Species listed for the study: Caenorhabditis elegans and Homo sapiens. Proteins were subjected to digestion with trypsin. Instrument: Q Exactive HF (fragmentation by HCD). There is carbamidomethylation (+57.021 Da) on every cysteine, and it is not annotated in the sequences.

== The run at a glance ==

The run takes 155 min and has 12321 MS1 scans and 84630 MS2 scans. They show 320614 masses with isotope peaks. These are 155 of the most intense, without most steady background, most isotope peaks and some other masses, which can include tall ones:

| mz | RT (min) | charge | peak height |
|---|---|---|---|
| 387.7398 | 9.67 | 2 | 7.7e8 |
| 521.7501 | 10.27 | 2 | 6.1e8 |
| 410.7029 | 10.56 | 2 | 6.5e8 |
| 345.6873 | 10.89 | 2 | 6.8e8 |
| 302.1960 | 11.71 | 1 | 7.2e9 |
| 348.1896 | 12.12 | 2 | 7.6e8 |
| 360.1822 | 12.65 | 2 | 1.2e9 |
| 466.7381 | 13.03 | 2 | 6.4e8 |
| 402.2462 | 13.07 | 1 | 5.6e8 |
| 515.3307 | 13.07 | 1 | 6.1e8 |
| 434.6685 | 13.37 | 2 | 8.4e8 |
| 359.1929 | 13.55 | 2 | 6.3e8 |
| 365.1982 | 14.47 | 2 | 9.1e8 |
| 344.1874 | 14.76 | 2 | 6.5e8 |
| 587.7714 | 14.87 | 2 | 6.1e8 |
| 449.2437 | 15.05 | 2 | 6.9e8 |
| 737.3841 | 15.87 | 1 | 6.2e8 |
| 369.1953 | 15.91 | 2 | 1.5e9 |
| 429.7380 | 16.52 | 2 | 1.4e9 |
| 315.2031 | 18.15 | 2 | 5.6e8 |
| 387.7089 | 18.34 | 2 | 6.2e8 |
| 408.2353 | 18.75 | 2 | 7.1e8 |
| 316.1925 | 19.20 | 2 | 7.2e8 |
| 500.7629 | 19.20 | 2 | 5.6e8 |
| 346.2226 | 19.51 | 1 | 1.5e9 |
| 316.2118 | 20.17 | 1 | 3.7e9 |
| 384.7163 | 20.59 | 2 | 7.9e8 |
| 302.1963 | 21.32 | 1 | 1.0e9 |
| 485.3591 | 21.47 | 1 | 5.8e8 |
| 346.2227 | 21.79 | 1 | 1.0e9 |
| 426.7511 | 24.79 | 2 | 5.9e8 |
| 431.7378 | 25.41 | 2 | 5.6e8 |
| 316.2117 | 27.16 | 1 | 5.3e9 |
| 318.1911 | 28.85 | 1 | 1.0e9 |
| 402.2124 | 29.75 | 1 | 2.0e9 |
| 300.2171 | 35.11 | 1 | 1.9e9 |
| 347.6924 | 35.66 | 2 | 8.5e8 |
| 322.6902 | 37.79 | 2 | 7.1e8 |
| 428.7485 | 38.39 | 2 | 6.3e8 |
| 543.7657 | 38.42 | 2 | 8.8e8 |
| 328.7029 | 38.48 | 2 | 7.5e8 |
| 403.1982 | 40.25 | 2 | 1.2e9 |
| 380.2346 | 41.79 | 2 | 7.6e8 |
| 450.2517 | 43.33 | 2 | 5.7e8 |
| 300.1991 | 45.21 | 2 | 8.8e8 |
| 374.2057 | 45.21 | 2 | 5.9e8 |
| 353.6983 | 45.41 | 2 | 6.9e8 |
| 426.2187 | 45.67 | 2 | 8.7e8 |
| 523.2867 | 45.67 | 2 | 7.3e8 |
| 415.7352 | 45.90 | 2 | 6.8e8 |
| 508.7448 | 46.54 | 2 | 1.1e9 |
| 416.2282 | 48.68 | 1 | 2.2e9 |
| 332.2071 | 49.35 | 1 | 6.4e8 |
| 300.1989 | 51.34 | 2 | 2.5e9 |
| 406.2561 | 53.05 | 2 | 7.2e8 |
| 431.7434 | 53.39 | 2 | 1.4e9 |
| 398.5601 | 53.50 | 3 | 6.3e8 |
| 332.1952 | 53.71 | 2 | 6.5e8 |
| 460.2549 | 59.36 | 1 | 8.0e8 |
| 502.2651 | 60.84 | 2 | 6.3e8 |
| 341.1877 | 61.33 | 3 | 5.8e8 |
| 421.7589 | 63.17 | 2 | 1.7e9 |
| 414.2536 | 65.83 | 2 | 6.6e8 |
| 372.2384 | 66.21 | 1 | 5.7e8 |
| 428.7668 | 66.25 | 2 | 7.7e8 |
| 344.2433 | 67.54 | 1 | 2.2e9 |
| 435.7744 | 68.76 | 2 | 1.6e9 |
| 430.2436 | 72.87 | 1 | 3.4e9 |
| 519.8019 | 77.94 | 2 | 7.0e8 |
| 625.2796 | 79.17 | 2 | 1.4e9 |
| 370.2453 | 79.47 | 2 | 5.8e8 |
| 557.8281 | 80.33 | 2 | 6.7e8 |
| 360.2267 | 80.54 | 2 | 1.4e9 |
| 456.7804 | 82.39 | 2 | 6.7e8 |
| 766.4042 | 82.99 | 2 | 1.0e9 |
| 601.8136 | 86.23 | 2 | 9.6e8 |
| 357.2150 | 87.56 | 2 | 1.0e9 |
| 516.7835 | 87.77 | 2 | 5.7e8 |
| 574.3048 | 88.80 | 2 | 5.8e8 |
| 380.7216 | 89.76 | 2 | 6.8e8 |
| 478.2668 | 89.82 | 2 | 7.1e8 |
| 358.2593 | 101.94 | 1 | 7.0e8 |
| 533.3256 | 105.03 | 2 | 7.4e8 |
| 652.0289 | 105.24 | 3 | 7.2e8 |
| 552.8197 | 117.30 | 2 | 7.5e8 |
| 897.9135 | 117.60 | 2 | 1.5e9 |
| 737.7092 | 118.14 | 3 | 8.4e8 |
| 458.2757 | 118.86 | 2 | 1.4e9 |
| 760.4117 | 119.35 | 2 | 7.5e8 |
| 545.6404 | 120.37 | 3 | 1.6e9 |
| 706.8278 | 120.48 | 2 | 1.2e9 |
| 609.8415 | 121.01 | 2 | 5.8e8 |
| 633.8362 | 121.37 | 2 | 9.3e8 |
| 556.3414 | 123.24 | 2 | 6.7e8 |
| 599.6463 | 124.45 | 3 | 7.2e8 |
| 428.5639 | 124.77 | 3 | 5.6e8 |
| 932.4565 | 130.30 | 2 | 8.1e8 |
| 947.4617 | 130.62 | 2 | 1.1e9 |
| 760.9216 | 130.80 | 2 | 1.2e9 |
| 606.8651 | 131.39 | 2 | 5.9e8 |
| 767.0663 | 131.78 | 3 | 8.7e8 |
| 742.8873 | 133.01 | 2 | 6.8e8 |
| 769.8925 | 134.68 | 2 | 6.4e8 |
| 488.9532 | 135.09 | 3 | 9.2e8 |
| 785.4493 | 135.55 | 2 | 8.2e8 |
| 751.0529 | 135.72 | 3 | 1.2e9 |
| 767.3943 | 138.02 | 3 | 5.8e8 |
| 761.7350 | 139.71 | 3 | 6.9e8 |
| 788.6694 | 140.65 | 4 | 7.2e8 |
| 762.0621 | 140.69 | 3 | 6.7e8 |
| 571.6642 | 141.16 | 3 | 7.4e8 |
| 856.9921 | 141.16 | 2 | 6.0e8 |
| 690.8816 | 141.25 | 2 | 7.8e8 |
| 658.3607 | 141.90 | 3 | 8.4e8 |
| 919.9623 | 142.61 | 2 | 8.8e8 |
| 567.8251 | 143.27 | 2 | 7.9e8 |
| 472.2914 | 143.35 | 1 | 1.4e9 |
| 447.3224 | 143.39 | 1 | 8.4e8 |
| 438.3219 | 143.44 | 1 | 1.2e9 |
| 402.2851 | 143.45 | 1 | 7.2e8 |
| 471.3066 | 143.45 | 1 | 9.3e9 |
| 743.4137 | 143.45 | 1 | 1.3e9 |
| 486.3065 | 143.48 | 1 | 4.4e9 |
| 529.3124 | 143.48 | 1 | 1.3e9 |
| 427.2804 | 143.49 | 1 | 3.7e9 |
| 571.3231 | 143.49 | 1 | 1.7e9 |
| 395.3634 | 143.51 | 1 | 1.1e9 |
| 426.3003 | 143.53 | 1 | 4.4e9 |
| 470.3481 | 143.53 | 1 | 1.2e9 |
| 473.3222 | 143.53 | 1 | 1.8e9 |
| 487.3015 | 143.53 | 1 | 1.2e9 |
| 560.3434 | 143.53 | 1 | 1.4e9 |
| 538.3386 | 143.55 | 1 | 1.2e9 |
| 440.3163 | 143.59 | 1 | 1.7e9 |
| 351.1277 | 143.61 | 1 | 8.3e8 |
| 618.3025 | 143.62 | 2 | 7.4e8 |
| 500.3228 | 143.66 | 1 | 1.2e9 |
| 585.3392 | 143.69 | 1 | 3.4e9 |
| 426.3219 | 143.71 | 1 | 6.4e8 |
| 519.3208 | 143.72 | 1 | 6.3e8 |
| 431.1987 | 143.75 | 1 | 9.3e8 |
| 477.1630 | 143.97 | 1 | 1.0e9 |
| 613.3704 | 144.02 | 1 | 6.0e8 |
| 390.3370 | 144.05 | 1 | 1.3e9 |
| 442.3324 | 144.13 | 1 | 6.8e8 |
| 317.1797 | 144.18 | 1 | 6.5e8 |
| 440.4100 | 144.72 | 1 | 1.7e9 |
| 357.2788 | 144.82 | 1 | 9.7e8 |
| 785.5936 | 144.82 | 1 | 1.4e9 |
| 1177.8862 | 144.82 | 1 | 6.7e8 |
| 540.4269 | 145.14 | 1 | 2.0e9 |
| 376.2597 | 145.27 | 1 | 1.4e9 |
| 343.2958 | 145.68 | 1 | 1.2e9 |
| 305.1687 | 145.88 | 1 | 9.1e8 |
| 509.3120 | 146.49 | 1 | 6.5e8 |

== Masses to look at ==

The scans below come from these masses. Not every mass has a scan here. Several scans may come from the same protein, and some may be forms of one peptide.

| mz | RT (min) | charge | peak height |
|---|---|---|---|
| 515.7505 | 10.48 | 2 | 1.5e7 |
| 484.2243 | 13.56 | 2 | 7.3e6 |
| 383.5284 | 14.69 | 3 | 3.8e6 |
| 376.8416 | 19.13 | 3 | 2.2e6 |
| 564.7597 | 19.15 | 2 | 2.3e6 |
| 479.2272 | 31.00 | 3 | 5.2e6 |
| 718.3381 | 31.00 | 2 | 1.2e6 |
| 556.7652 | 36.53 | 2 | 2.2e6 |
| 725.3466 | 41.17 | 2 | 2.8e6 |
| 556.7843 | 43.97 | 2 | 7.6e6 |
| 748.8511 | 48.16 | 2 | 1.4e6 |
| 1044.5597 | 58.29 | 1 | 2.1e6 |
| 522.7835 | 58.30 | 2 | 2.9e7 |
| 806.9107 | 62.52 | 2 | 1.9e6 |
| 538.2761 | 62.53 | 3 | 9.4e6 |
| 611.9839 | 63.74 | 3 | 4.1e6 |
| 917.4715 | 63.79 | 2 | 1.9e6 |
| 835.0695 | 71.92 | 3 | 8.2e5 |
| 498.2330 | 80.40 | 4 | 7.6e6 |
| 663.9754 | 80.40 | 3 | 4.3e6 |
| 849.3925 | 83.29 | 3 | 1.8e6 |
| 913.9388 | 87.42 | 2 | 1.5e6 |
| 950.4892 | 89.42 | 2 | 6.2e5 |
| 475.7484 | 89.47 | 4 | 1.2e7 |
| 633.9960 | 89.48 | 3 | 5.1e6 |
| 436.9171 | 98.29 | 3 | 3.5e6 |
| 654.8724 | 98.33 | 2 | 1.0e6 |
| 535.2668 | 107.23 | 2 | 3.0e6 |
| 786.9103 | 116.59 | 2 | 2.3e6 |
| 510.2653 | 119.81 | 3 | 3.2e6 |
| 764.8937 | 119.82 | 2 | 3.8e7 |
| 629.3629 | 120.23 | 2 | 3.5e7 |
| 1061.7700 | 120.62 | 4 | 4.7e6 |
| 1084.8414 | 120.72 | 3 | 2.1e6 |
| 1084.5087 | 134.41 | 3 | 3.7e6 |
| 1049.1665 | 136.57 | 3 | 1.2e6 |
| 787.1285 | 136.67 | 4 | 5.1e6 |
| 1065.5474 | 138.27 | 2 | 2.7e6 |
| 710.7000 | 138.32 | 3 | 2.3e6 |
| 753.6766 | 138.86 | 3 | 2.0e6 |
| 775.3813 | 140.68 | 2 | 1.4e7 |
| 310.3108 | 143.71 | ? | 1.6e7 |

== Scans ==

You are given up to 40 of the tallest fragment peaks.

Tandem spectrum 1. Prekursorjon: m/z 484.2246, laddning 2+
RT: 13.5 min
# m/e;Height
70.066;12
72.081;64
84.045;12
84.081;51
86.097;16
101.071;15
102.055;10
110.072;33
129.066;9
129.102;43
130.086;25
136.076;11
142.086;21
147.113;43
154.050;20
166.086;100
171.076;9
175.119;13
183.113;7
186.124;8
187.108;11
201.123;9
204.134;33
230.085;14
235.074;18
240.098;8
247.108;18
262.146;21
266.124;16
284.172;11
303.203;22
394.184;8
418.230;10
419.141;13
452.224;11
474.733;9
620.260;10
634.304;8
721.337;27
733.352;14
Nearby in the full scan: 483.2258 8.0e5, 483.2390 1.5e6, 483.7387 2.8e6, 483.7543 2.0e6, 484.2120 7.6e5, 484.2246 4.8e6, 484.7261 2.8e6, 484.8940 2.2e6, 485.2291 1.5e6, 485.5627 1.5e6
Ion assignments:
imm(V)	72.081
imm(E-H2O)	84.045
imm(K-NH3)	84.081
imm(E)	102.055
y1-H2O	129.102
y1-NH3	130.086
y1	147.113
b2-CH4SO	183.113
y2-H2O	186.124
y2-NH3	187.108
y2	204.134
b2	247.108
y3	303.203
y4	418.230
internal-SSED	419.141
p-CH4SO(2+)	452.224
y6	634.304
y7	721.337
Peptide: VM(ox)SSEDVGK, confident
From: Spectrin beta chain (unc-70, S6FN00)

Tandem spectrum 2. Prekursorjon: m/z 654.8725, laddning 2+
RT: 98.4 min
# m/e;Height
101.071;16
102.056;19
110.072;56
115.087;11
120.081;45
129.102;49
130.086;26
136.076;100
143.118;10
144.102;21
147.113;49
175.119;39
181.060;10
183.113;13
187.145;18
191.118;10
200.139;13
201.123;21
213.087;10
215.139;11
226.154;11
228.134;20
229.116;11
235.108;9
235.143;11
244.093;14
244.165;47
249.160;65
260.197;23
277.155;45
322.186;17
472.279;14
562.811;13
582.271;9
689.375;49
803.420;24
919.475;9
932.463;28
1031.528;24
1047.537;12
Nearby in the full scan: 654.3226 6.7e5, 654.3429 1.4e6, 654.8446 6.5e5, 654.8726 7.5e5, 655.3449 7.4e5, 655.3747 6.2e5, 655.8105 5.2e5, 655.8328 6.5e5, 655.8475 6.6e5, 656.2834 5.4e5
Ion assignments:
imm(E)	102.056
imm(H)	110.072
y1-H2O	129.102
y1-NH3	130.086
y1	147.113
y2-H2O	226.154
y2	244.165
b3	322.186
y10(2+)	562.811
b5	582.271
Peptide: ALHEMIGVTLPK, fairly confident
From: Sodium- and chloride-dependent betaine transporter (snf-3, G5EBN9)

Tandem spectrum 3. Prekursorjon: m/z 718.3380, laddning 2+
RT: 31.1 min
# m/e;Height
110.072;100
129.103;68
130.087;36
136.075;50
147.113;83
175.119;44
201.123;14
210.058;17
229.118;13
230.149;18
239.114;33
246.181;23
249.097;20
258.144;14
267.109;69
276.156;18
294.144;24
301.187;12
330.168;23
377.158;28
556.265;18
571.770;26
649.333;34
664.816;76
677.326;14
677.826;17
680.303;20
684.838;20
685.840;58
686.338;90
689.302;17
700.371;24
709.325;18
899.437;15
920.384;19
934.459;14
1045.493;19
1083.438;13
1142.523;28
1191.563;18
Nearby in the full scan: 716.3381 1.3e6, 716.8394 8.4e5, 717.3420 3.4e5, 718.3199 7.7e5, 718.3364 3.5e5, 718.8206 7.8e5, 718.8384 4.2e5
Ion assignments:
imm(H)	110.072
y1-H2O	129.103
y1-NH3	130.087
y1	147.113
y2-CH4SO	230.149
b2-H2O	276.156
y2	294.144
internal-DTL	330.168
b4	556.265
b9(2+)	571.770
p-CH4SO(2+)	686.338
p-H2O(2+)	709.325
b7	899.437
b9	1142.523
Peptide: HRFDTLEQDM(ox)K, fairly confident
From: Spectrin beta chain (unc-70, S6FN00)

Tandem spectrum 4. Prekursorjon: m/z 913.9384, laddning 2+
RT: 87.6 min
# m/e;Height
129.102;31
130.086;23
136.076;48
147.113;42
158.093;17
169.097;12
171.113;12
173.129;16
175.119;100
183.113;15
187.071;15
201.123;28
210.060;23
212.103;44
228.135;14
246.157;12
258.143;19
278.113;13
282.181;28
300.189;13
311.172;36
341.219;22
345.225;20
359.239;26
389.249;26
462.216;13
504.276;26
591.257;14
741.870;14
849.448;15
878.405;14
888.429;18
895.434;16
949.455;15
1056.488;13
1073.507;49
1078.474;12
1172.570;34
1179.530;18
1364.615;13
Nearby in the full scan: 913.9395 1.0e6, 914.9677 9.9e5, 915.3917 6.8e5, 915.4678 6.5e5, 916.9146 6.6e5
Ion assignments:
y1-H2O	129.102
y1-NH3	130.086
imm(Y)	136.076
y1	147.113
a2	173.129
b2-H2O	183.113
b2	201.123
y2-H2O	258.143
b3-H2O	282.181
b3	300.189
y4	462.216
y5	591.257
y8	878.405
b9	949.455
y10	1078.474
y11	1179.530
y13	1364.615
Peptide: LSVYNATEATSVEADEK, confident
From: K+/Cl-Cotransporter (kcc-2, H2KZC3)

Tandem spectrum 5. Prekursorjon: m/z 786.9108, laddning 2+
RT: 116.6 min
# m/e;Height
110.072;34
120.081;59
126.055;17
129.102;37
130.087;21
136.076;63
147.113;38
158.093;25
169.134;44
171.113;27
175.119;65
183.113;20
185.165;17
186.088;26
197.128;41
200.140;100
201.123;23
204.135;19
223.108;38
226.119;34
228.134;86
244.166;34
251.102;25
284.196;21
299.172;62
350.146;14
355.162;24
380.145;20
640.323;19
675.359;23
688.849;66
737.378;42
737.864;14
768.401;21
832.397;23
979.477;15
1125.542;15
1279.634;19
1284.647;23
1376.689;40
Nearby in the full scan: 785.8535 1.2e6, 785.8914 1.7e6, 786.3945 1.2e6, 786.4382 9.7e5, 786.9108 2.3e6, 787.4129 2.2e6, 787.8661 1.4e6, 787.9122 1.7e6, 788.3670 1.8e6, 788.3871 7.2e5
Ion assignments:
imm(F)	120.081
y1-H2O	129.102
y1-NH3	130.087
y1	147.113
a2	169.134
b2	197.128
y2	204.135
y12(2+)	640.323
y13(2+)	688.849
y14(2+)	737.378
y12	1279.634
y13	1376.689
Peptide: VPPPQTVFSVGEMGK, fairly confident
From: C2H2-type domain-containing protein (CELE_Y14H12B.1, H2L064)

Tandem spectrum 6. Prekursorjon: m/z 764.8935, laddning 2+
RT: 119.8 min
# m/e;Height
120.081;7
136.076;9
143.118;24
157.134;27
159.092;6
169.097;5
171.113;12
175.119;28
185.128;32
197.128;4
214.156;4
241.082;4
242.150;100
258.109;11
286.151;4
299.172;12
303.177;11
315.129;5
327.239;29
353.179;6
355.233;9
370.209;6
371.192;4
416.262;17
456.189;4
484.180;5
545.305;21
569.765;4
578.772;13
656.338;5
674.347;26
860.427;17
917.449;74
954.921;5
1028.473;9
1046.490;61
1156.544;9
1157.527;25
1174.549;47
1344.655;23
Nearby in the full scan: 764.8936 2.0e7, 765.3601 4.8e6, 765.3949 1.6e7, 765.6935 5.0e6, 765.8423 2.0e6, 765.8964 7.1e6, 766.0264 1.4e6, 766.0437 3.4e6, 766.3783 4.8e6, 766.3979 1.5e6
Ion assignments:
internal-GL-CO	143.118
a2	157.134
imm(W)	159.092
internal-GL	171.113
y1	175.119
b2	185.128
a3	214.156
b3	242.150
internal-QE	258.109
y2-NH3	286.151
internal-GLQ	299.172
y2	303.177
internal-QEG	315.129
a4	327.239
internal-LQE-H2O	353.179
b4	355.233
internal-AGLQ	370.209
internal-LQE	371.192
y3	416.262
y4	545.305
y9-H2O(2+)	578.772
y5-H2O	656.338
y5	674.347
y6	860.427
y7	917.449
y8-H2O	1028.473
y8	1046.490
y9-H2O	1156.544
y9-NH3	1157.527
y9	1174.549
y11	1344.655
Peptide: LAGLQEGWEELQR, confident
From: Spectrin beta chain (unc-70, S6FN00)

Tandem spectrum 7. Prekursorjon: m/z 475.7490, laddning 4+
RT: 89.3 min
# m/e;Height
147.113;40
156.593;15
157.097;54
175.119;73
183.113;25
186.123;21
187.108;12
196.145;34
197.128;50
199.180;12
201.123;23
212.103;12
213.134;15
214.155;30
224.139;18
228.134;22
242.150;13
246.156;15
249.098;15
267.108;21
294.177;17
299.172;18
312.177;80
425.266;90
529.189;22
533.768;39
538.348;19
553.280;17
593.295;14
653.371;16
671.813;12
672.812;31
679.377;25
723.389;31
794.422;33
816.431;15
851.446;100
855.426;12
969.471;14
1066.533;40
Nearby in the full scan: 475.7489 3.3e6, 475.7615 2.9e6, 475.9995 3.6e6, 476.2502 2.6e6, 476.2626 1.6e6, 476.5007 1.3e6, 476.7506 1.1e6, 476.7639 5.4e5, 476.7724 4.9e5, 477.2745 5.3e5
Ion assignments:
y2(2+)	156.593
y1	175.119
internal-PN	212.103
y3(2+)	213.134
a2	214.155
b2-H2O	224.139
internal-LN	228.134
b2	242.150
internal-EH-H2O	249.098
internal-EH	267.108
y2	312.177
y3	425.266
internal-PNSDD	529.189
y9(2+)	533.768
y4	538.348
y10-H2O(2+)	593.295
y5	653.371
b12-H2O(2+)	672.812
b6-H2O	679.377
b7-H2O	816.431
y7	855.426
y8	969.471
y9	1066.533
Peptide: QLLNVEHPNSDDILHR, confident
From: Spectrin beta chain (unc-70, S6FN00)

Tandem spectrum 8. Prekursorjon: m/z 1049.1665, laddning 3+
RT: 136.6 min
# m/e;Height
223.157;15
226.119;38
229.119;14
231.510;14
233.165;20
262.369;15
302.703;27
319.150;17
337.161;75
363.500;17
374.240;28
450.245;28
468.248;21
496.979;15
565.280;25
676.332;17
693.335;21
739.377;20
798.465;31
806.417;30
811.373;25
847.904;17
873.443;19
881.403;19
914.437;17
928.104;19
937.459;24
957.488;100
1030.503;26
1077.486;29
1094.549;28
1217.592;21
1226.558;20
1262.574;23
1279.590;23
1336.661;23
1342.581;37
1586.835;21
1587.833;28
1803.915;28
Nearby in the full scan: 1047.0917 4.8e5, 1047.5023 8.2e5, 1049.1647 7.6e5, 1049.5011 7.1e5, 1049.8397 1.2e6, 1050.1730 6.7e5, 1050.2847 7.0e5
Ion assignments:
internal-PQ	226.119
internal-ID	229.119
b3-H2O	319.150
b3	337.161
y3	374.240
b4	450.245
internal-EPQL	468.248
b5	565.280
b6	693.335
b7	806.417
b8	937.459
y8	957.488
y9	1094.549
y11	1336.661
b11	1342.581
y15	1803.915
Peptide: AQHIDQLMEM(ox)EPQLEELHPDELENIK, leaning; alternatively AQHIDQLM(ox)EMEPQLEELHPDELENIK, doubtful
Too few site-determining ions to place the modification firmly.
From: Spectrin beta chain (unc-70, S6FN00)

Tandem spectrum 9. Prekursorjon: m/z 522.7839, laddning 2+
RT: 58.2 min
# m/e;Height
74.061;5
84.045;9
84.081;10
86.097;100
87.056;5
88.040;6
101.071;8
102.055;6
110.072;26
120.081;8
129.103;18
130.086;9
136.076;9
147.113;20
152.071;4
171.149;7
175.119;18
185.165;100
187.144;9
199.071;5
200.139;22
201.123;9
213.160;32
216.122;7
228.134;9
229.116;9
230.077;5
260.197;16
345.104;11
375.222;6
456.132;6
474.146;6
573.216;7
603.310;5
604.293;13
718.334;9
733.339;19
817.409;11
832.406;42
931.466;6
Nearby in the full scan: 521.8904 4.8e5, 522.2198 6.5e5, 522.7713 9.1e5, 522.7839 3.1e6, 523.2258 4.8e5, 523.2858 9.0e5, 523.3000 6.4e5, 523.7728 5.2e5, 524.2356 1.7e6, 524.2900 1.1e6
Ion assignments:
imm(E-H2O)	84.045
imm(K-NH3)	84.081
imm(L/I)	86.097
imm(N)	87.056
imm(D)	88.040
imm(E)	102.055
y1-H2O	129.103
y1-NH3	130.086
y1	147.113
a2	185.165
internal-VE-CO	201.123
b2	213.160
internal-VE	229.116
internal-ND	230.077
y2	260.197
internal-NDD	345.104
y3	375.222
internal-ENDD	474.146
y5	604.293
y6	733.339
y7	832.406
y8	931.466
Peptide: LVVENDDLK, confident
From: Lamin-1 (lmn-1, Q21443)

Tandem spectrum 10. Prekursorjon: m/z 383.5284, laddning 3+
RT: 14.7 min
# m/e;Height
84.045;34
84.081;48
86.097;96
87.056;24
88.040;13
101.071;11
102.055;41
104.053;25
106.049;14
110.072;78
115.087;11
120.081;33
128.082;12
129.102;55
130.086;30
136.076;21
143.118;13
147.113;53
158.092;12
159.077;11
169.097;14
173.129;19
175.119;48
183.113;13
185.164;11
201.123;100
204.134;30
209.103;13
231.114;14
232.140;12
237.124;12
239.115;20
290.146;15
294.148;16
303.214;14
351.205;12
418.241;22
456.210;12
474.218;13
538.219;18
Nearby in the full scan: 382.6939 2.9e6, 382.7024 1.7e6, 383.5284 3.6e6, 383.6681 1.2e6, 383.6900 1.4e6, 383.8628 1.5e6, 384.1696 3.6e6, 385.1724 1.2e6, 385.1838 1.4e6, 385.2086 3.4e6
Ion assignments:
imm(E-H2O)	84.045
imm(K-NH3)	84.081
imm(L/I)	86.097
imm(D)	88.040
imm(E)	102.055
imm(H)	110.072
y1-H2O	129.102
y1-NH3	130.086
imm(Y)	136.076
y1	147.113
b2	239.115
y2	303.214
y3	418.241
Peptide: HTYESLDRK, confident
From: Spectrin beta chain (unc-70, S6FN00)

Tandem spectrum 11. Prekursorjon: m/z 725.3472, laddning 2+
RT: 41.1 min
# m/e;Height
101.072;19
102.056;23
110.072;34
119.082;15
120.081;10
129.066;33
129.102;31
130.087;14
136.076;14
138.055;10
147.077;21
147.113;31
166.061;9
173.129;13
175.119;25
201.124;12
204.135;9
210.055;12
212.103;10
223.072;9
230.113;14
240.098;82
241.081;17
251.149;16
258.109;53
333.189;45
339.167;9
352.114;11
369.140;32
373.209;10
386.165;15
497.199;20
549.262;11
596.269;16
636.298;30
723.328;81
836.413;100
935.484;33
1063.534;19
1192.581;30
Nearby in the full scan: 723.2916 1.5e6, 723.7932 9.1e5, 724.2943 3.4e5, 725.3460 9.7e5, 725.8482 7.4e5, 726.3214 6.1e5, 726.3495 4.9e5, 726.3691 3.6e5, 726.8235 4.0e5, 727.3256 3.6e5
Ion assignments:
imm(Q)	101.072
a1	102.056
internal-LS-CO	173.129
y1	175.119
internal-LS	201.124
a2	230.113
b2-H2O	240.098
b2-NH3	241.081
b2	258.109
y3	333.189
b3-H2O	369.140
internal-QEQ	386.165
b4-H2O	497.199
y5	549.262
b5-H2O	596.269
y6	636.298
y7	723.328
y8	836.413
y9	935.484
y10	1063.534
y11	1192.581
Peptide: EQEQVLSSTDTGR, confident
From: Spectrin beta chain (unc-70, S6FN00)

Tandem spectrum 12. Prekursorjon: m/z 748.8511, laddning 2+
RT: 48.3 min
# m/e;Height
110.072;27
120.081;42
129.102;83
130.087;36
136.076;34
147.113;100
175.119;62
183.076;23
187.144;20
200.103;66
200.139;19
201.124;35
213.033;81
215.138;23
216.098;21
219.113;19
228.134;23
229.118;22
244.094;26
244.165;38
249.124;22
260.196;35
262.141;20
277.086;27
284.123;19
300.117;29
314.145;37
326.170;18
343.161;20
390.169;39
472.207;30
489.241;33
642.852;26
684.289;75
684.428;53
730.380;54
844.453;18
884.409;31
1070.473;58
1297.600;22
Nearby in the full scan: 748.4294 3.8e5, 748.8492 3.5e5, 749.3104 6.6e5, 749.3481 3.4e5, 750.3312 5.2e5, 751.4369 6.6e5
Ion assignments:
imm(H)	110.072
y1	175.119
b2-NH3	183.076
b2	200.103
b3	314.145
internal-LPD	326.170
y3	472.207
y5	684.289
y7	884.409
y9	1070.473
y11	1297.600
Peptide: AQNLGESLPDCHR, confident
From: Spectrin beta chain (unc-70, S6FN00)

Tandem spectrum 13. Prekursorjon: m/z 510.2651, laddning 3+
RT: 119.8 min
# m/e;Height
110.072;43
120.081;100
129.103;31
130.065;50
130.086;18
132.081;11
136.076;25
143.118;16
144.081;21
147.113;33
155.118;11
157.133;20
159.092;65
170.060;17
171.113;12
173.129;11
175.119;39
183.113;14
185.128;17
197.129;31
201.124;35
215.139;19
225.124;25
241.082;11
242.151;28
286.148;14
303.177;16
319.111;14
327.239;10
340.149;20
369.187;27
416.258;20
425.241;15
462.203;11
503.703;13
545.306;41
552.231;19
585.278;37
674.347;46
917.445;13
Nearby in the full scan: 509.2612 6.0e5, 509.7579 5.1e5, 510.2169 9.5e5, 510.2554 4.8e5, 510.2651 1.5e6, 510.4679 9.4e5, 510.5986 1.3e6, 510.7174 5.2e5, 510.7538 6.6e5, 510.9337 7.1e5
Same neutral mass as scan 6, at another charge and at about the same time. Shared peaks include scan 6's b2, b3, y1, y2, y3, y4, y5 and y7.
Ion assignments:
a2	157.133
imm(W)	159.092
y1	175.119
b2	185.128
b3	242.151
y2-NH3	286.148
y2	303.177
y3	416.258
y4	545.306
y5	674.347
y7	917.445
Peptide: LAGLQEGWEELQR, confident
From: Spectrin beta chain (unc-70, S6FN00)

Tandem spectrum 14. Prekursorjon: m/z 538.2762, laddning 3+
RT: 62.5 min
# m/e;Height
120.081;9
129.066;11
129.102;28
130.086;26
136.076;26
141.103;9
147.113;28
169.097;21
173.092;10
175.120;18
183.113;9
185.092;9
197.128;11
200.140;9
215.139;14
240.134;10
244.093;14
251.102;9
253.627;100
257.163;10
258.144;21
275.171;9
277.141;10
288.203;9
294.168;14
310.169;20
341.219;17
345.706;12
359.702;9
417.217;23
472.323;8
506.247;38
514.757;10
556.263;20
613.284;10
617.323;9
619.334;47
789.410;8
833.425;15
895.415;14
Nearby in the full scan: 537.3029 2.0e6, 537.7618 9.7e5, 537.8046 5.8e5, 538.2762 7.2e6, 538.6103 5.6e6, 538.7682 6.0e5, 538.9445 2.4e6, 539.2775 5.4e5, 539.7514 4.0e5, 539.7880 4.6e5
Ion assignments:
y1-H2O	129.102
y1-NH3	130.086
imm(Y)	136.076
y1	147.113
b4(2+)	253.627
y2-H2O	257.163
y2-NH3	258.144
y2	275.171
b2-NH3	277.141
b2	294.168
b5(2+)	310.169
b6(2+)	359.702
b7(2+)	417.217
b4	506.247
b9(2+)	556.263
b10(2+)	613.284
y5	617.323
b5	619.334
b7	833.425
y7	895.415
Peptide: HRPDLVDYDNLQK, confident
From: Spectrin beta chain (unc-70, S6FN00)

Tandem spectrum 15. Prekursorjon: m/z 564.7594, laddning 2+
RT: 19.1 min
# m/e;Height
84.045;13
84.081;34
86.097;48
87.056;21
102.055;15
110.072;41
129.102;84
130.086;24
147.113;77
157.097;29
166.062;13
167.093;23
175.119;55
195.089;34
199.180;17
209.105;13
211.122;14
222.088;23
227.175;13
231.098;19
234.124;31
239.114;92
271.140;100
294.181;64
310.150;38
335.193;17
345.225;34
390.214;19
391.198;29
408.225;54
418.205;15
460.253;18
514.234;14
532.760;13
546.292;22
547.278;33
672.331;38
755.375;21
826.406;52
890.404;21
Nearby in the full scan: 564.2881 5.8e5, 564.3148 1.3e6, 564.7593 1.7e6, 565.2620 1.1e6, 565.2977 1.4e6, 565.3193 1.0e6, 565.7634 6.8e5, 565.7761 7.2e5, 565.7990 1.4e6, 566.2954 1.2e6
Ion assignments:
imm(L/I)	86.097
imm(H)	110.072
y1	175.119
b2	239.114
b3	310.150
y3	345.225
y4	460.253
y9(2+)	514.234
p-CH4SO(2+)	532.760
y6	672.331
y8-CH4SO	826.406
y8	890.404
Peptide: THAM(ox)PDDLGR, confident
From: Spectrin beta chain (unc-70, S6FN00)

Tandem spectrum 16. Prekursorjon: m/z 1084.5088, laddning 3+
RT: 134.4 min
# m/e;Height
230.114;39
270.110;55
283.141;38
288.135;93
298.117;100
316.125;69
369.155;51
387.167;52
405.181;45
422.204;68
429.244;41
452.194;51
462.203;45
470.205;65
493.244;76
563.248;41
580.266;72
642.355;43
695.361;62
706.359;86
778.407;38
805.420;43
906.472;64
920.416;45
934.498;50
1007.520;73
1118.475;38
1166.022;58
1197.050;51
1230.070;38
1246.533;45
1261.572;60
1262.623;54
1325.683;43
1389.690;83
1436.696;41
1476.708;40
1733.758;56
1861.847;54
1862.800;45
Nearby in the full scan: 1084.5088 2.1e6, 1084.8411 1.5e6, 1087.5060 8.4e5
Ion assignments:
internal-TQ	230.114
internal-PGD	270.110
internal-QPG	283.141
a2	288.135
b2-H2O	298.117
b2	316.125
b3-H2O	369.155
b3	387.167
y3-NH3	405.181
y3	422.204
y4-CH4SO	429.244
b4-H2O	470.205
y4	493.244
y6-CH4SO	642.355
y13(2+)	695.361
y6	706.359
y7	805.420
y8	906.472
y9	1007.520
y21(2+)	1197.050
y22(2+)	1261.572
y13	1389.690
b14	1733.758
Peptide: EWATQLENEMTREDQPGDLTTVNVAM(ox)QK picked at isotope +1, fairly confident
From: Spectrin beta chain (unc-70, S6FN00)

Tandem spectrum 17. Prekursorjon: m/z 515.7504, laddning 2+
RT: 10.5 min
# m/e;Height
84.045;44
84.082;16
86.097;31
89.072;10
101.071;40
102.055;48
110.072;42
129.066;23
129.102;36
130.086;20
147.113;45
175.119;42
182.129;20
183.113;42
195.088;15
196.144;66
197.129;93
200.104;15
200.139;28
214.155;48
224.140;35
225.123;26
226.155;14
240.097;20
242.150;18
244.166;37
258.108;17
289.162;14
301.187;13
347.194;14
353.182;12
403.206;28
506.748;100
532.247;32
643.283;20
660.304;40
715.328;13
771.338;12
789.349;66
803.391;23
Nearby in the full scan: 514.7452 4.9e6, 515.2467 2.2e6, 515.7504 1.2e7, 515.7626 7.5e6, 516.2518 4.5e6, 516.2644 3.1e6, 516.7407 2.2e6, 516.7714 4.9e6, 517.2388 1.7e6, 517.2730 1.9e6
Ion assignments:
imm(E-H2O)	84.045
imm(L/I)	86.097
a1	101.071
imm(E)	102.055
y1	175.119
a2	214.155
b2-H2O	224.140
b2-NH3	225.123
internal-EQ-H2O	240.097
b2	242.150
internal-EQ	258.108
y2	289.162
b3-H2O	353.182
y3	403.206
p-H2O(2+)	506.748
y4	532.247
y5-NH3	643.283
y5	660.304
y6-H2O	771.338
y6	789.349
Peptide: QLEQENNR, confident
From: Lamin-1 (lmn-1, Q21443)

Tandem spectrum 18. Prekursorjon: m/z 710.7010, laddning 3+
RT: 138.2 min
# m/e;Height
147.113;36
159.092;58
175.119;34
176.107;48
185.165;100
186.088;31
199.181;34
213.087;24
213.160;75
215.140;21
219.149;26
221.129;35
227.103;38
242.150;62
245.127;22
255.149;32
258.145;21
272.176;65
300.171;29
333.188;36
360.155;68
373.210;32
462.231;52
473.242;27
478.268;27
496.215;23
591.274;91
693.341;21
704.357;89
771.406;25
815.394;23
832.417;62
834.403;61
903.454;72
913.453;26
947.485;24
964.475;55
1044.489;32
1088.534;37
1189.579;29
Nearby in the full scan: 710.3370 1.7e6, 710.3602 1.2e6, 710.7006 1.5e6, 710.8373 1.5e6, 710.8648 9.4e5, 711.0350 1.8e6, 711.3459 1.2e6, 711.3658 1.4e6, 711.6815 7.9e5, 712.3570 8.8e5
Ion assignments:
imm(W)	159.092
y1	175.119
internal-GQ	186.088
internal-LT	215.140
internal-LQ	242.150
y2-NH3	245.127
a2	272.176
b2	300.171
y3	333.188
y4	462.231
y5	591.274
y6	704.357
b6	771.406
y7-NH3	815.394
y7	832.417
y8	903.454
y10	1088.534
y11	1189.579
Peptide: WLTELQVATGQAQLEEASR, confident
From: Spectrin beta chain (unc-70, S6FN00)

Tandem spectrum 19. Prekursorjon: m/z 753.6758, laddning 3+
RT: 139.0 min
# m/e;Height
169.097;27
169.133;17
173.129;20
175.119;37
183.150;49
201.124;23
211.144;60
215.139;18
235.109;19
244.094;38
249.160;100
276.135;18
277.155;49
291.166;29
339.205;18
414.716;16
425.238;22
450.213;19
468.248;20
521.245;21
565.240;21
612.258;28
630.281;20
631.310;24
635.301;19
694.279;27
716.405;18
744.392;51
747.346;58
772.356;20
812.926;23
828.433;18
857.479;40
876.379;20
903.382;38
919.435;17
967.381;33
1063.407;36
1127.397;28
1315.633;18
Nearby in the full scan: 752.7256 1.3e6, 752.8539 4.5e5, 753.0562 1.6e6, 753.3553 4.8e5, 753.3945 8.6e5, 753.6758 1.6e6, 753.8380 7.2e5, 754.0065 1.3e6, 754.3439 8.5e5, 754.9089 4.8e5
Ion assignments:
y1	175.119
a2	183.150
b2	211.144
internal-PIGA	339.205
y3	450.213
internal-PIGAE	468.248
y4	565.240
y5-CH4SO	630.281
internal-PIGAEY	631.310
y5	694.279
b7	744.392
b8	857.479
y8-CH4SO	903.382
y8	967.381
y9-CH4SO	1063.407
y9	1127.397
Peptide: LPIGAEYLFQCGSEEDM(ox)QR, confident
From: Spectrin beta chain (unc-70, S6FN00)

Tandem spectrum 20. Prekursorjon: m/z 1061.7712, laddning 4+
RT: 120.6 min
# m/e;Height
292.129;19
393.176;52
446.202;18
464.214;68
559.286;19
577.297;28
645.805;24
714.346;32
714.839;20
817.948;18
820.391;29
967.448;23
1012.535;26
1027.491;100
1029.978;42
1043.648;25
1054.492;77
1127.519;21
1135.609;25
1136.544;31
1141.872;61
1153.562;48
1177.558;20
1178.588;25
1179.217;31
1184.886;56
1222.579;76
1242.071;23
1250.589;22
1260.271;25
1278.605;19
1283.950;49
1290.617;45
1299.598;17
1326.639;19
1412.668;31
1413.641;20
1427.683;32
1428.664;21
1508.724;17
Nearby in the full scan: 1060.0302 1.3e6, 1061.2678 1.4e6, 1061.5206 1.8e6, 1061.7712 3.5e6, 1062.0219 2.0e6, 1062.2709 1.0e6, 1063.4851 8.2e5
Ion assignments:
internal-YQ	292.129
b3	393.176
b4-H2O	446.202
b4	464.214
b5-H2O	559.286
b5	577.297
y13(2+)	645.805
y14(2+)	714.346
y9	820.391
y10	967.448
y20(2+)	1027.491
y11	1054.492
y22(2+)	1127.519
y12-NH3	1136.544
y32(3+)	1141.872
y12	1153.562
y33(3+)	1184.886
y34(3+)	1222.579
y24(2+)	1242.071
y35(3+)	1260.271
y36(3+)	1283.950
y13	1290.617
y37(3+)	1326.639
y14	1427.683
y15-H2O	1508.724
Peptide: TYQALLEGEEERLNLTQEAPQNTSVHHVSFSSGGASAQR picked at isotope +2, fairly confident
From: Lamin-1 (lmn-1, Q21443)

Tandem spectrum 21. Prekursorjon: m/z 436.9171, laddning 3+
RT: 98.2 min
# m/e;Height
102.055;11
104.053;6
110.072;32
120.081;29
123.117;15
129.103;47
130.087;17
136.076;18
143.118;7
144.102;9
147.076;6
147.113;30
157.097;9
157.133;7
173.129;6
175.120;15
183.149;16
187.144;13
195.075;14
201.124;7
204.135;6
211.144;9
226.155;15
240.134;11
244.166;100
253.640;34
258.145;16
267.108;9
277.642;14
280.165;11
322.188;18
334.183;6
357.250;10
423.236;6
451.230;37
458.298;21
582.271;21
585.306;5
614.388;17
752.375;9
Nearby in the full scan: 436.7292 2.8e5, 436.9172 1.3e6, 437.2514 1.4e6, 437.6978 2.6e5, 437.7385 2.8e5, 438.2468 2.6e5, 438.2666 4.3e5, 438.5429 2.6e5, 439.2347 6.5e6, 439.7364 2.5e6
The same neutral mass as scan 2, at another charge and at about the same time. Recurring here: that scan's b3, b5, y1 and y2.
Ion assignments:
imm(E)	102.055
imm(M)	104.053
imm(H)	110.072
y1-H2O	129.103
y1-NH3	130.087
y1	147.113
internal-GV	157.097
a2	157.133
internal-VT-CO	173.129
internal-LP-CO	183.149
internal-VT	201.124
internal-LP	211.144
y2-H2O	226.155
internal-GVT-H2O	240.134
y2	244.166
internal-GVT	258.145
internal-HE	267.108
b3	322.188
y3	357.250
a4	423.236
b4	451.230
y4	458.298
b5	582.271
y6	614.388
b7	752.375
Peptide: ALHEMIGVTLPK, confident
From: Sodium- and chloride-dependent betaine transporter (snf-3, G5EBN9)

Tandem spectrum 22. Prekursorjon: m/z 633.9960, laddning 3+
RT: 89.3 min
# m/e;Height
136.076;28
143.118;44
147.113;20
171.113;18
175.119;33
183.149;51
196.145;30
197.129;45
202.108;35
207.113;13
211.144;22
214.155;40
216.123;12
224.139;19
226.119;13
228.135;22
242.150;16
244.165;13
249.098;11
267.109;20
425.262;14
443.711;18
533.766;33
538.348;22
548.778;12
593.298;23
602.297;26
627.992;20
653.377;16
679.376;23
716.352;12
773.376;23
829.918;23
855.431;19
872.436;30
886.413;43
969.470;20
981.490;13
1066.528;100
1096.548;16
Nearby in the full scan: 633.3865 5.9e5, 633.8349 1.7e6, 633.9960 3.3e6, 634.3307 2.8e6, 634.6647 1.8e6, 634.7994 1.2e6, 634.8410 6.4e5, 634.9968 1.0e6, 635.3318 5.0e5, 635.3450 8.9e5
Same neutral mass as scan 7, in a different charge state and at about the same time. Recurring here: scan 7's y1, y3, y4, y5, y7, y8, y9 and y9(2+).
Ion assignments:
y1	175.119
a2	214.155
b2-H2O	224.139
internal-LN	228.135
b2	242.150
internal-EH-H2O	249.098
internal-EH	267.109
y3	425.262
y9(2+)	533.766
y4	538.348
y10-H2O(2+)	593.298
y10(2+)	602.297
p-H2O(3+)	627.992
y5	653.377
b6-H2O	679.376
y12(2+)	716.352
y13(2+)	773.376
y14(2+)	829.918
y7	855.431
y8	969.470
y9	1066.528
Peptide: QLLNVEHPNSDDILHR, confident
From: Spectrin beta chain (unc-70, S6FN00)

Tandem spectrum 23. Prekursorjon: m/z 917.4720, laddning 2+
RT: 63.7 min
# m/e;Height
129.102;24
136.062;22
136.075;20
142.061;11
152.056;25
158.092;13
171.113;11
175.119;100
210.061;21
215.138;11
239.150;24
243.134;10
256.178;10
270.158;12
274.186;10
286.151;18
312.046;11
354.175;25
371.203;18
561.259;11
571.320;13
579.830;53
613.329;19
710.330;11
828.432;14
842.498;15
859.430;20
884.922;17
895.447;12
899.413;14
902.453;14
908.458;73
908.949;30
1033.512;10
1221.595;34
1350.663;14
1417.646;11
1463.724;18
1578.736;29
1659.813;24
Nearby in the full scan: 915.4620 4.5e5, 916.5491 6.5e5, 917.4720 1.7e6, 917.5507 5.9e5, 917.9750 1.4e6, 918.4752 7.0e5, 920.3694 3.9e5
Ion assignments:
y1-NH3	158.092
y1	175.119
internal-LE-CO	215.138
b2-NH3	239.150
internal-LE	243.134
b2	256.178
y2-H2O	286.151
b3-NH3	354.175
b3	371.203
b5	613.329
y16-NH3(2+)	859.430
p-H2O(2+)	908.458
p-NH3(2+)	908.949
y10	1033.512
y12	1221.595
y13	1350.663
y14	1463.724
y15	1578.736
b16	1659.813
Peptide: VRDLETSSSGNASLIER, fairly confident
From: Lamin-1 (lmn-1, Q21443)

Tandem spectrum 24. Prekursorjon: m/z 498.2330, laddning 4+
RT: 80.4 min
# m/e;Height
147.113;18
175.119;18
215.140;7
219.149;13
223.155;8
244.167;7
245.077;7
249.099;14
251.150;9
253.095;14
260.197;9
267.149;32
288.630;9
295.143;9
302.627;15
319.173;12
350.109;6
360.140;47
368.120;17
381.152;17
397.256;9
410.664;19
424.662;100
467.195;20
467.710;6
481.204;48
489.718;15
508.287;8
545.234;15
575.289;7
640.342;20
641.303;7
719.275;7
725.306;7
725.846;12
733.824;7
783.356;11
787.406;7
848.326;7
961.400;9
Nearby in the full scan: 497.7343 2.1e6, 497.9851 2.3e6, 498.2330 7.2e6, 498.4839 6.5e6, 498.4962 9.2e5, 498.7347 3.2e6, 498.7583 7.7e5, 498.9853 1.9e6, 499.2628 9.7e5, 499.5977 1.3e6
Ion assignments:
y1	147.113
internal-HI-CO	223.155
internal-DE	245.077
internal-HI	251.150
b2	253.095
y2	260.197
b5(2+)	302.627
b3-H2O	350.109
b6(2+)	360.140
b3	368.120
internal-DQH	381.152
y3	397.256
b7(2+)	424.662
b8(2+)	481.204
y4-NH3	508.287
b9(2+)	545.234
y5	640.342
b6	719.275
y6	787.406
b8	961.400
Peptide: HDDVHDELQNFDQHIK, confident
From: Spectrin beta chain (unc-70, S6FN00)

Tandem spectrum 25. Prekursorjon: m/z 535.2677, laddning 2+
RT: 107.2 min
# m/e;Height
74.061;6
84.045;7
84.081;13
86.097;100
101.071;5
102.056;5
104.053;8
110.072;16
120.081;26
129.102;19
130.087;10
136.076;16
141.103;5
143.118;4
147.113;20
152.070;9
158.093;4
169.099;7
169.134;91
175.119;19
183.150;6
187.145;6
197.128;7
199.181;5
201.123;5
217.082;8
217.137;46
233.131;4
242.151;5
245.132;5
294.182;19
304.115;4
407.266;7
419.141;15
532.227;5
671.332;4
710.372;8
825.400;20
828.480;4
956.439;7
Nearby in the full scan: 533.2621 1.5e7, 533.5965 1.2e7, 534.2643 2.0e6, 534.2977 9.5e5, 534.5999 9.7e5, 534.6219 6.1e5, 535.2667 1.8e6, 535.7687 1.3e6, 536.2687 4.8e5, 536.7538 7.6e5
Ion assignments:
imm(T)	74.061
imm(K-NH3)	84.081
imm(L/I)	86.097
imm(M)	104.053
imm(F)	120.081
y1-H2O	129.102
y1-NH3	130.087
y1	147.113
internal-DT	217.082
a2	217.137
b2	245.132
y2	294.182
internal-DTS	304.115
y3	407.266
internal-DTSD	419.141
y6	710.372
y7	825.400
y8	956.439
Peptide: LMDTSDLFK, confident
From: Spectrin beta chain (unc-70, S6FN00)

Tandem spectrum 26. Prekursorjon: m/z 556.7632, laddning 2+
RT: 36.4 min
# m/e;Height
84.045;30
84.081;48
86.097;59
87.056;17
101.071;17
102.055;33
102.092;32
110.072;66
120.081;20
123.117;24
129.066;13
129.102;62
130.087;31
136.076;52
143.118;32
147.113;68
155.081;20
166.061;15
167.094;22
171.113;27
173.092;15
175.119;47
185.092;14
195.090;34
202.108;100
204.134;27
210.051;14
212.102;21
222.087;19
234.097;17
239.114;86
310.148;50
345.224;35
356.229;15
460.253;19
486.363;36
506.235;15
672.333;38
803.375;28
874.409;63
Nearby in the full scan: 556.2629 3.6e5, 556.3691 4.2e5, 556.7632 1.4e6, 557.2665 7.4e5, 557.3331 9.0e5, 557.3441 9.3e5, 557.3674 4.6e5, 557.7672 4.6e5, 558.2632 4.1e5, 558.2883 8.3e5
Against scan 15, the neutral mass is about 15.99 Da lighter. Recurring here: scan 15's b2, b3, y1, y3, y4 and y6. Shifted by that mass, divided by the ion's charge: scan 15's y8 to 874.409, y9(2+) to 506.235.
Ion assignments:
imm(L/I)	86.097
imm(H)	110.072
y1	175.119
b2	239.114
b3	310.148
y3	345.224
y4	460.253
y9(2+)	506.235
y6	672.333
y7	803.375
y8	874.409
Peptide: THAMPDDLGR, confident
From: Spectrin beta chain (unc-70, S6FN00)

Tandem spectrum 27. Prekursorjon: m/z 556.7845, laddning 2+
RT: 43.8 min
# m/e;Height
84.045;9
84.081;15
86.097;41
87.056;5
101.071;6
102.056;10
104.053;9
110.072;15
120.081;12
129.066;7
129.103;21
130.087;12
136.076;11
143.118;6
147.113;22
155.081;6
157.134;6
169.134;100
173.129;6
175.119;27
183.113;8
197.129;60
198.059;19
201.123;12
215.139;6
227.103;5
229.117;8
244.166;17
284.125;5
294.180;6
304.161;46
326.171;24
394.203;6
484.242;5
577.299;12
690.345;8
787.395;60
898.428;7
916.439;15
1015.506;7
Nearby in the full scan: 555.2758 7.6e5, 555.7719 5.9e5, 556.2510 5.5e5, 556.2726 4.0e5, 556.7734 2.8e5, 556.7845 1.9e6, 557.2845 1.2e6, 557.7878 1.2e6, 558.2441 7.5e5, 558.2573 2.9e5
Ion assignments:
imm(E-H2O)	84.045
imm(L/I)	86.097
imm(E)	102.056
internal-PG	155.081
a2	169.134
y1	175.119
b2	197.129
internal-VE-CO	201.123
internal-TI	215.139
internal-EP	227.103
internal-VE	229.117
internal-EPG	284.125
y2	304.161
b3	326.171
y7(2+)	394.203
internal-PGTID	484.242
y6	690.345
y7	787.395
y8-H2O	898.428
y8	916.439
y9	1015.506
Peptide: PVEPGTIDER, confident
From: Spectrin beta chain (unc-70, S6FN00)

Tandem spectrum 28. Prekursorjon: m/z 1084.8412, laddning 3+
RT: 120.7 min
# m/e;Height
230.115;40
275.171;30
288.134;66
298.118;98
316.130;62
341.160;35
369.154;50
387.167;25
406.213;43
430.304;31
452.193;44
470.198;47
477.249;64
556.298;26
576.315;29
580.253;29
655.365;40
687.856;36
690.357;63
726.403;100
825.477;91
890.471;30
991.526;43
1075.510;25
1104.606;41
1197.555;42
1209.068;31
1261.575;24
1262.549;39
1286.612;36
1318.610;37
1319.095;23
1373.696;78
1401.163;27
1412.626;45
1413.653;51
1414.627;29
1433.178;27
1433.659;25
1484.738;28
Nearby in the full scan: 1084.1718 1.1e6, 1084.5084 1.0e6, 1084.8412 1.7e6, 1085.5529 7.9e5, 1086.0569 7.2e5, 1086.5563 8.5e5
Ion assignments:
internal-TQ	230.115
y2	275.171
a2	288.134
b2-H2O	298.118
b2	316.130
b3-H2O	369.154
b3	387.167
y3	406.213
b4-H2O	470.198
y4	477.249
y5	576.315
y6	690.357
y8	890.471
y9	991.526
y19(2+)	1075.510
y10	1104.606
y21(2+)	1197.555
y23-CH4SO(2+)	1286.612
y23(2+)	1318.610
y13	1373.696
y25-CH4SO(2+)	1401.163
b25-H2O(2+)	1414.627
y25(2+)	1433.178
y14-NH3	1484.738
Peptide: EWATQLEN(deam)EM(ox)TREDQPGDLTTVNVAMQK picked at isotope +1, tentative; alternatively EWATQLENEM(ox)TREDQPGDLTTVNVAMQK picked at isotope +2, tentative
A deamidated peptide is hard to tell from a heavier isotope of the unmodified one.
From: Spectrin beta chain (unc-70, S6FN00)

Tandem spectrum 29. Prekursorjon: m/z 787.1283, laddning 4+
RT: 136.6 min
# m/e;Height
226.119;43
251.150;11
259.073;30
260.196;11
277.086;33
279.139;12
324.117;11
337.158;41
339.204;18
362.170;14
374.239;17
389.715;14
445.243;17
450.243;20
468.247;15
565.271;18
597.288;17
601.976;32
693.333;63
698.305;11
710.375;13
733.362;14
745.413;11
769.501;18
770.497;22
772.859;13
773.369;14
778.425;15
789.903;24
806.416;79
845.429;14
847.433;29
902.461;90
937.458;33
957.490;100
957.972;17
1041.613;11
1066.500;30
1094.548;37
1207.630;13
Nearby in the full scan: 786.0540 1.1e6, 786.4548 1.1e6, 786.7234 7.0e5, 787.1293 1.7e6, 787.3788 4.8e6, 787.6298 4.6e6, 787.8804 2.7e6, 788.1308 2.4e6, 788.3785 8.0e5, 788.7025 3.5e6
Ion assignments:
internal-PQ	226.119
internal-HI	251.150
internal-EM(ox)-H2O	259.073
y2	260.196
internal-EM(ox)	277.086
b3	337.158
internal-PQL	339.204
y3	374.239
b4	450.243
internal-EPQL	468.247
b5	565.271
internal-PQLEE	597.288
y15(3+)	601.976
b6	693.333
internal-PQLEEL	710.375
y12(2+)	733.362
y6	745.413
a7	778.425
y13(2+)	789.903
b7	806.416
y14-NH3(2+)	845.429
y15(2+)	902.461
b8	937.458
y8	957.490
y16-H2O(2+)	957.972
b9	1066.500
y9	1094.548
y10	1207.630
Peptide: AQHIDQLMEM(ox)EPQLEELHPDELENIK, confident
From: Spectrin beta chain (unc-70, S6FN00)

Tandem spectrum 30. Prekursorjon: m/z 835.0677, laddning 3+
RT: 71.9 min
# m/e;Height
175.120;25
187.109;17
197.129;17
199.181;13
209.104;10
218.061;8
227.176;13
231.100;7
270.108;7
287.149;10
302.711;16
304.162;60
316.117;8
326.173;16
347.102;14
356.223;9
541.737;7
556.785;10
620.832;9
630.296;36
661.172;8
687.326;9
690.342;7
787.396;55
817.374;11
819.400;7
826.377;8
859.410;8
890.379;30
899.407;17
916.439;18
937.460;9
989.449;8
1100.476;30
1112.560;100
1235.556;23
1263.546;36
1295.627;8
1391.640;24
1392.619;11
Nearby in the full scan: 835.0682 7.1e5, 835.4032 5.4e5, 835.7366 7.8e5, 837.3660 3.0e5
Compared with scan 27, the neutral mass is about 1390.63 Da heavier. Shared peaks include that scan's y1, y2, y6, y7 and y8.
Ion assignments:
y1	175.120
internal-PV	197.129
internal-PDG	270.108
b2-NH3	287.149
y2	304.162
internal-PVE	326.173
b11-H2O(2+)	541.737
y10(2+)	556.785
y11(2+)	620.832
b5	630.296
b6	687.326
y6	690.342
y7	787.396
b8	899.407
y8	916.439
y18(2+)	937.460
b11	1100.476
y10	1112.560
b12	1263.546
b13	1391.640
Peptide: FRNPDGPDGSGYKPVEPGTIDER, confident
From: Spectrin beta chain (unc-70, S6FN00)

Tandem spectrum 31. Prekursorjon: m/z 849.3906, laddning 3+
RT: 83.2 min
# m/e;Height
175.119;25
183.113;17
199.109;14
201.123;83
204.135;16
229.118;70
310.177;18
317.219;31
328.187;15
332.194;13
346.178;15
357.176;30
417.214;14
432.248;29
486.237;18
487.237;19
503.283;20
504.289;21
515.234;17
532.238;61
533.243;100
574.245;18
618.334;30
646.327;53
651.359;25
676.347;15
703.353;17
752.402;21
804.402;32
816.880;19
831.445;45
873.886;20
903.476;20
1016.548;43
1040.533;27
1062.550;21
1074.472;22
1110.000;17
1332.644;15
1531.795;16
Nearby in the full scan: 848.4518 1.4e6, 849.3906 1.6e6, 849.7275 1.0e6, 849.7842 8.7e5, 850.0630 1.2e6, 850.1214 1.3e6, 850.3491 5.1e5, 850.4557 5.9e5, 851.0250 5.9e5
Ion assignments:
y1	175.119
a2	201.123
b2	229.118
b3-H2O	310.177
b3	328.187
y5	676.347
y6	804.402
y13(2+)	816.880
y14(2+)	873.886
y7	903.476
y8	1040.533
y18(2+)	1074.472
y19(2+)	1110.000
y10	1332.644
Peptide: EVVAGSQENGQDYEHVQMLQER, confident
From: Spectrin beta chain (unc-70, S6FN00)

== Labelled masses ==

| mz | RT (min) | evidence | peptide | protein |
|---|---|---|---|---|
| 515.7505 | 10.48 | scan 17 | QLEQENNR | lmn-1 |
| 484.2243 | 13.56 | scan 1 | VM(ox)SSEDVGK | unc-70 |
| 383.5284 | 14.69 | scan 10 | HTYESLDRK | unc-70 |
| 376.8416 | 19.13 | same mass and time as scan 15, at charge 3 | THAM(ox)PDDLGR | unc-70 |
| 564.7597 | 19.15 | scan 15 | THAM(ox)PDDLGR | unc-70 |
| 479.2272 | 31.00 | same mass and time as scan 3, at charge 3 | HRFDTLEQDM(ox)K | unc-70 |
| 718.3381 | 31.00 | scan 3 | HRFDTLEQDM(ox)K | unc-70 |
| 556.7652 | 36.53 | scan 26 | THAMPDDLGR | unc-70 |
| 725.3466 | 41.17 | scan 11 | EQEQVLSSTDTGR | unc-70 |
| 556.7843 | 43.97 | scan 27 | PVEPGTIDER | unc-70 |
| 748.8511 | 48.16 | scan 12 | AQNLGESLPDCHR | unc-70 |
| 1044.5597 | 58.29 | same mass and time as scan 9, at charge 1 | LVVENDDLK | lmn-1 |
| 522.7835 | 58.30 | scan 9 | LVVENDDLK | lmn-1 |
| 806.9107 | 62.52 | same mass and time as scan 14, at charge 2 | HRPDLVDYDNLQK | unc-70 |
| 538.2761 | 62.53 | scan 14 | HRPDLVDYDNLQK | unc-70 |
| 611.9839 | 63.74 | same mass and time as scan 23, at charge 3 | VRDLETSSSGNASLIER | lmn-1 |
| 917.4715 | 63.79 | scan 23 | VRDLETSSSGNASLIER | lmn-1 |
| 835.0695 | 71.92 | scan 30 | FRNPDGPDGSGYKPVEPGTIDER | unc-70 |
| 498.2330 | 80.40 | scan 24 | HDDVHDELQNFDQHIK | unc-70 |
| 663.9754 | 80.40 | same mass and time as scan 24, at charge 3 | HDDVHDELQNFDQHIK | unc-70 |
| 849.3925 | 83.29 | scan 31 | EVVAGSQENGQDYEHVQMLQER | unc-70 |
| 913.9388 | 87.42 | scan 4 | LSVYNATEATSVEADEK | kcc-2 |
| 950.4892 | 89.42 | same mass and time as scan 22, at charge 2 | QLLNVEHPNSDDILHR | unc-70 |
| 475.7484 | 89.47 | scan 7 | QLLNVEHPNSDDILHR | unc-70 |
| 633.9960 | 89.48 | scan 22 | QLLNVEHPNSDDILHR | unc-70 |
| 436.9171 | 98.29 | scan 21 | ALHEMIGVTLPK | snf-3 |
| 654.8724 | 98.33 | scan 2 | ALHEMIGVTLPK | snf-3 |
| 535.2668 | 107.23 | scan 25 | LMDTSDLFK | unc-70 |
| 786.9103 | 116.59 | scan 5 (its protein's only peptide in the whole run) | VPPPQTVFSVGEMGK | C2H2-type domain-containing protein (H2L064) (rests on one peptide) |
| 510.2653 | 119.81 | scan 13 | LAGLQEGWEELQR | unc-70 |
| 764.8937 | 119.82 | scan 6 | LAGLQEGWEELQR | unc-70 |
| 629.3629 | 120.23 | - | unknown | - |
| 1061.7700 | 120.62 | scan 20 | TYQALLEGEEERLNLTQEAPQNTSVHHVSFSSGGASAQR picked at isotope +2 | lmn-1 |
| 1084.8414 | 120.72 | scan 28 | EWATQLEN(deam)EM(ox)TREDQPGDLTTVNVAMQK picked at isotope +1 (uncertain) | unc-70 |
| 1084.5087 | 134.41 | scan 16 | EWATQLENEMTREDQPGDLTTVNVAM(ox)QK picked at isotope +1 | unc-70 |
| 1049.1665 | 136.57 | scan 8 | AQHIDQLMEM(ox)EPQLEELHPDELENIK (site uncertain) | unc-70 |
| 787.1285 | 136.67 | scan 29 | AQHIDQLMEM(ox)EPQLEELHPDELENIK | unc-70 |
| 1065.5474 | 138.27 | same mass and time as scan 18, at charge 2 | WLTELQVATGQAQLEEASR | unc-70 |
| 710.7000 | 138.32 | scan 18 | WLTELQVATGQAQLEEASR | unc-70 |
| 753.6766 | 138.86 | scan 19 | LPIGAEYLFQCGSEEDM(ox)QR | unc-70 |
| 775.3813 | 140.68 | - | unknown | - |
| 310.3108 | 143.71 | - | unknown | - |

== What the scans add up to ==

- Scans 1, 3, 6, 7, 8, 10, 11, 12, 13, 14, 15, 16, 18, 19, 22, 24, 25, 26, 27, 28, 29, 30 and 31: 18 peptides of Spectrin beta chain (unc-70, S6FN00). These scans cover residues 201-213, 580-602, 646-658, 756-764, 776-791, 879-889, 904-919, 1134-1146, 1384-1411, 1423-1448, 1501-1513, 1708-1729, 1815-1824, 1897-1905, 2156-2164 and 2225-2262 of its 2285 residues.
- Scans 9, 17, 20 and 23: 4 peptides of Lamin-1 (lmn-1, Q21443). These scans cover residues 65-72, 172-180, 306-322 and 375-413 of its 566 residues.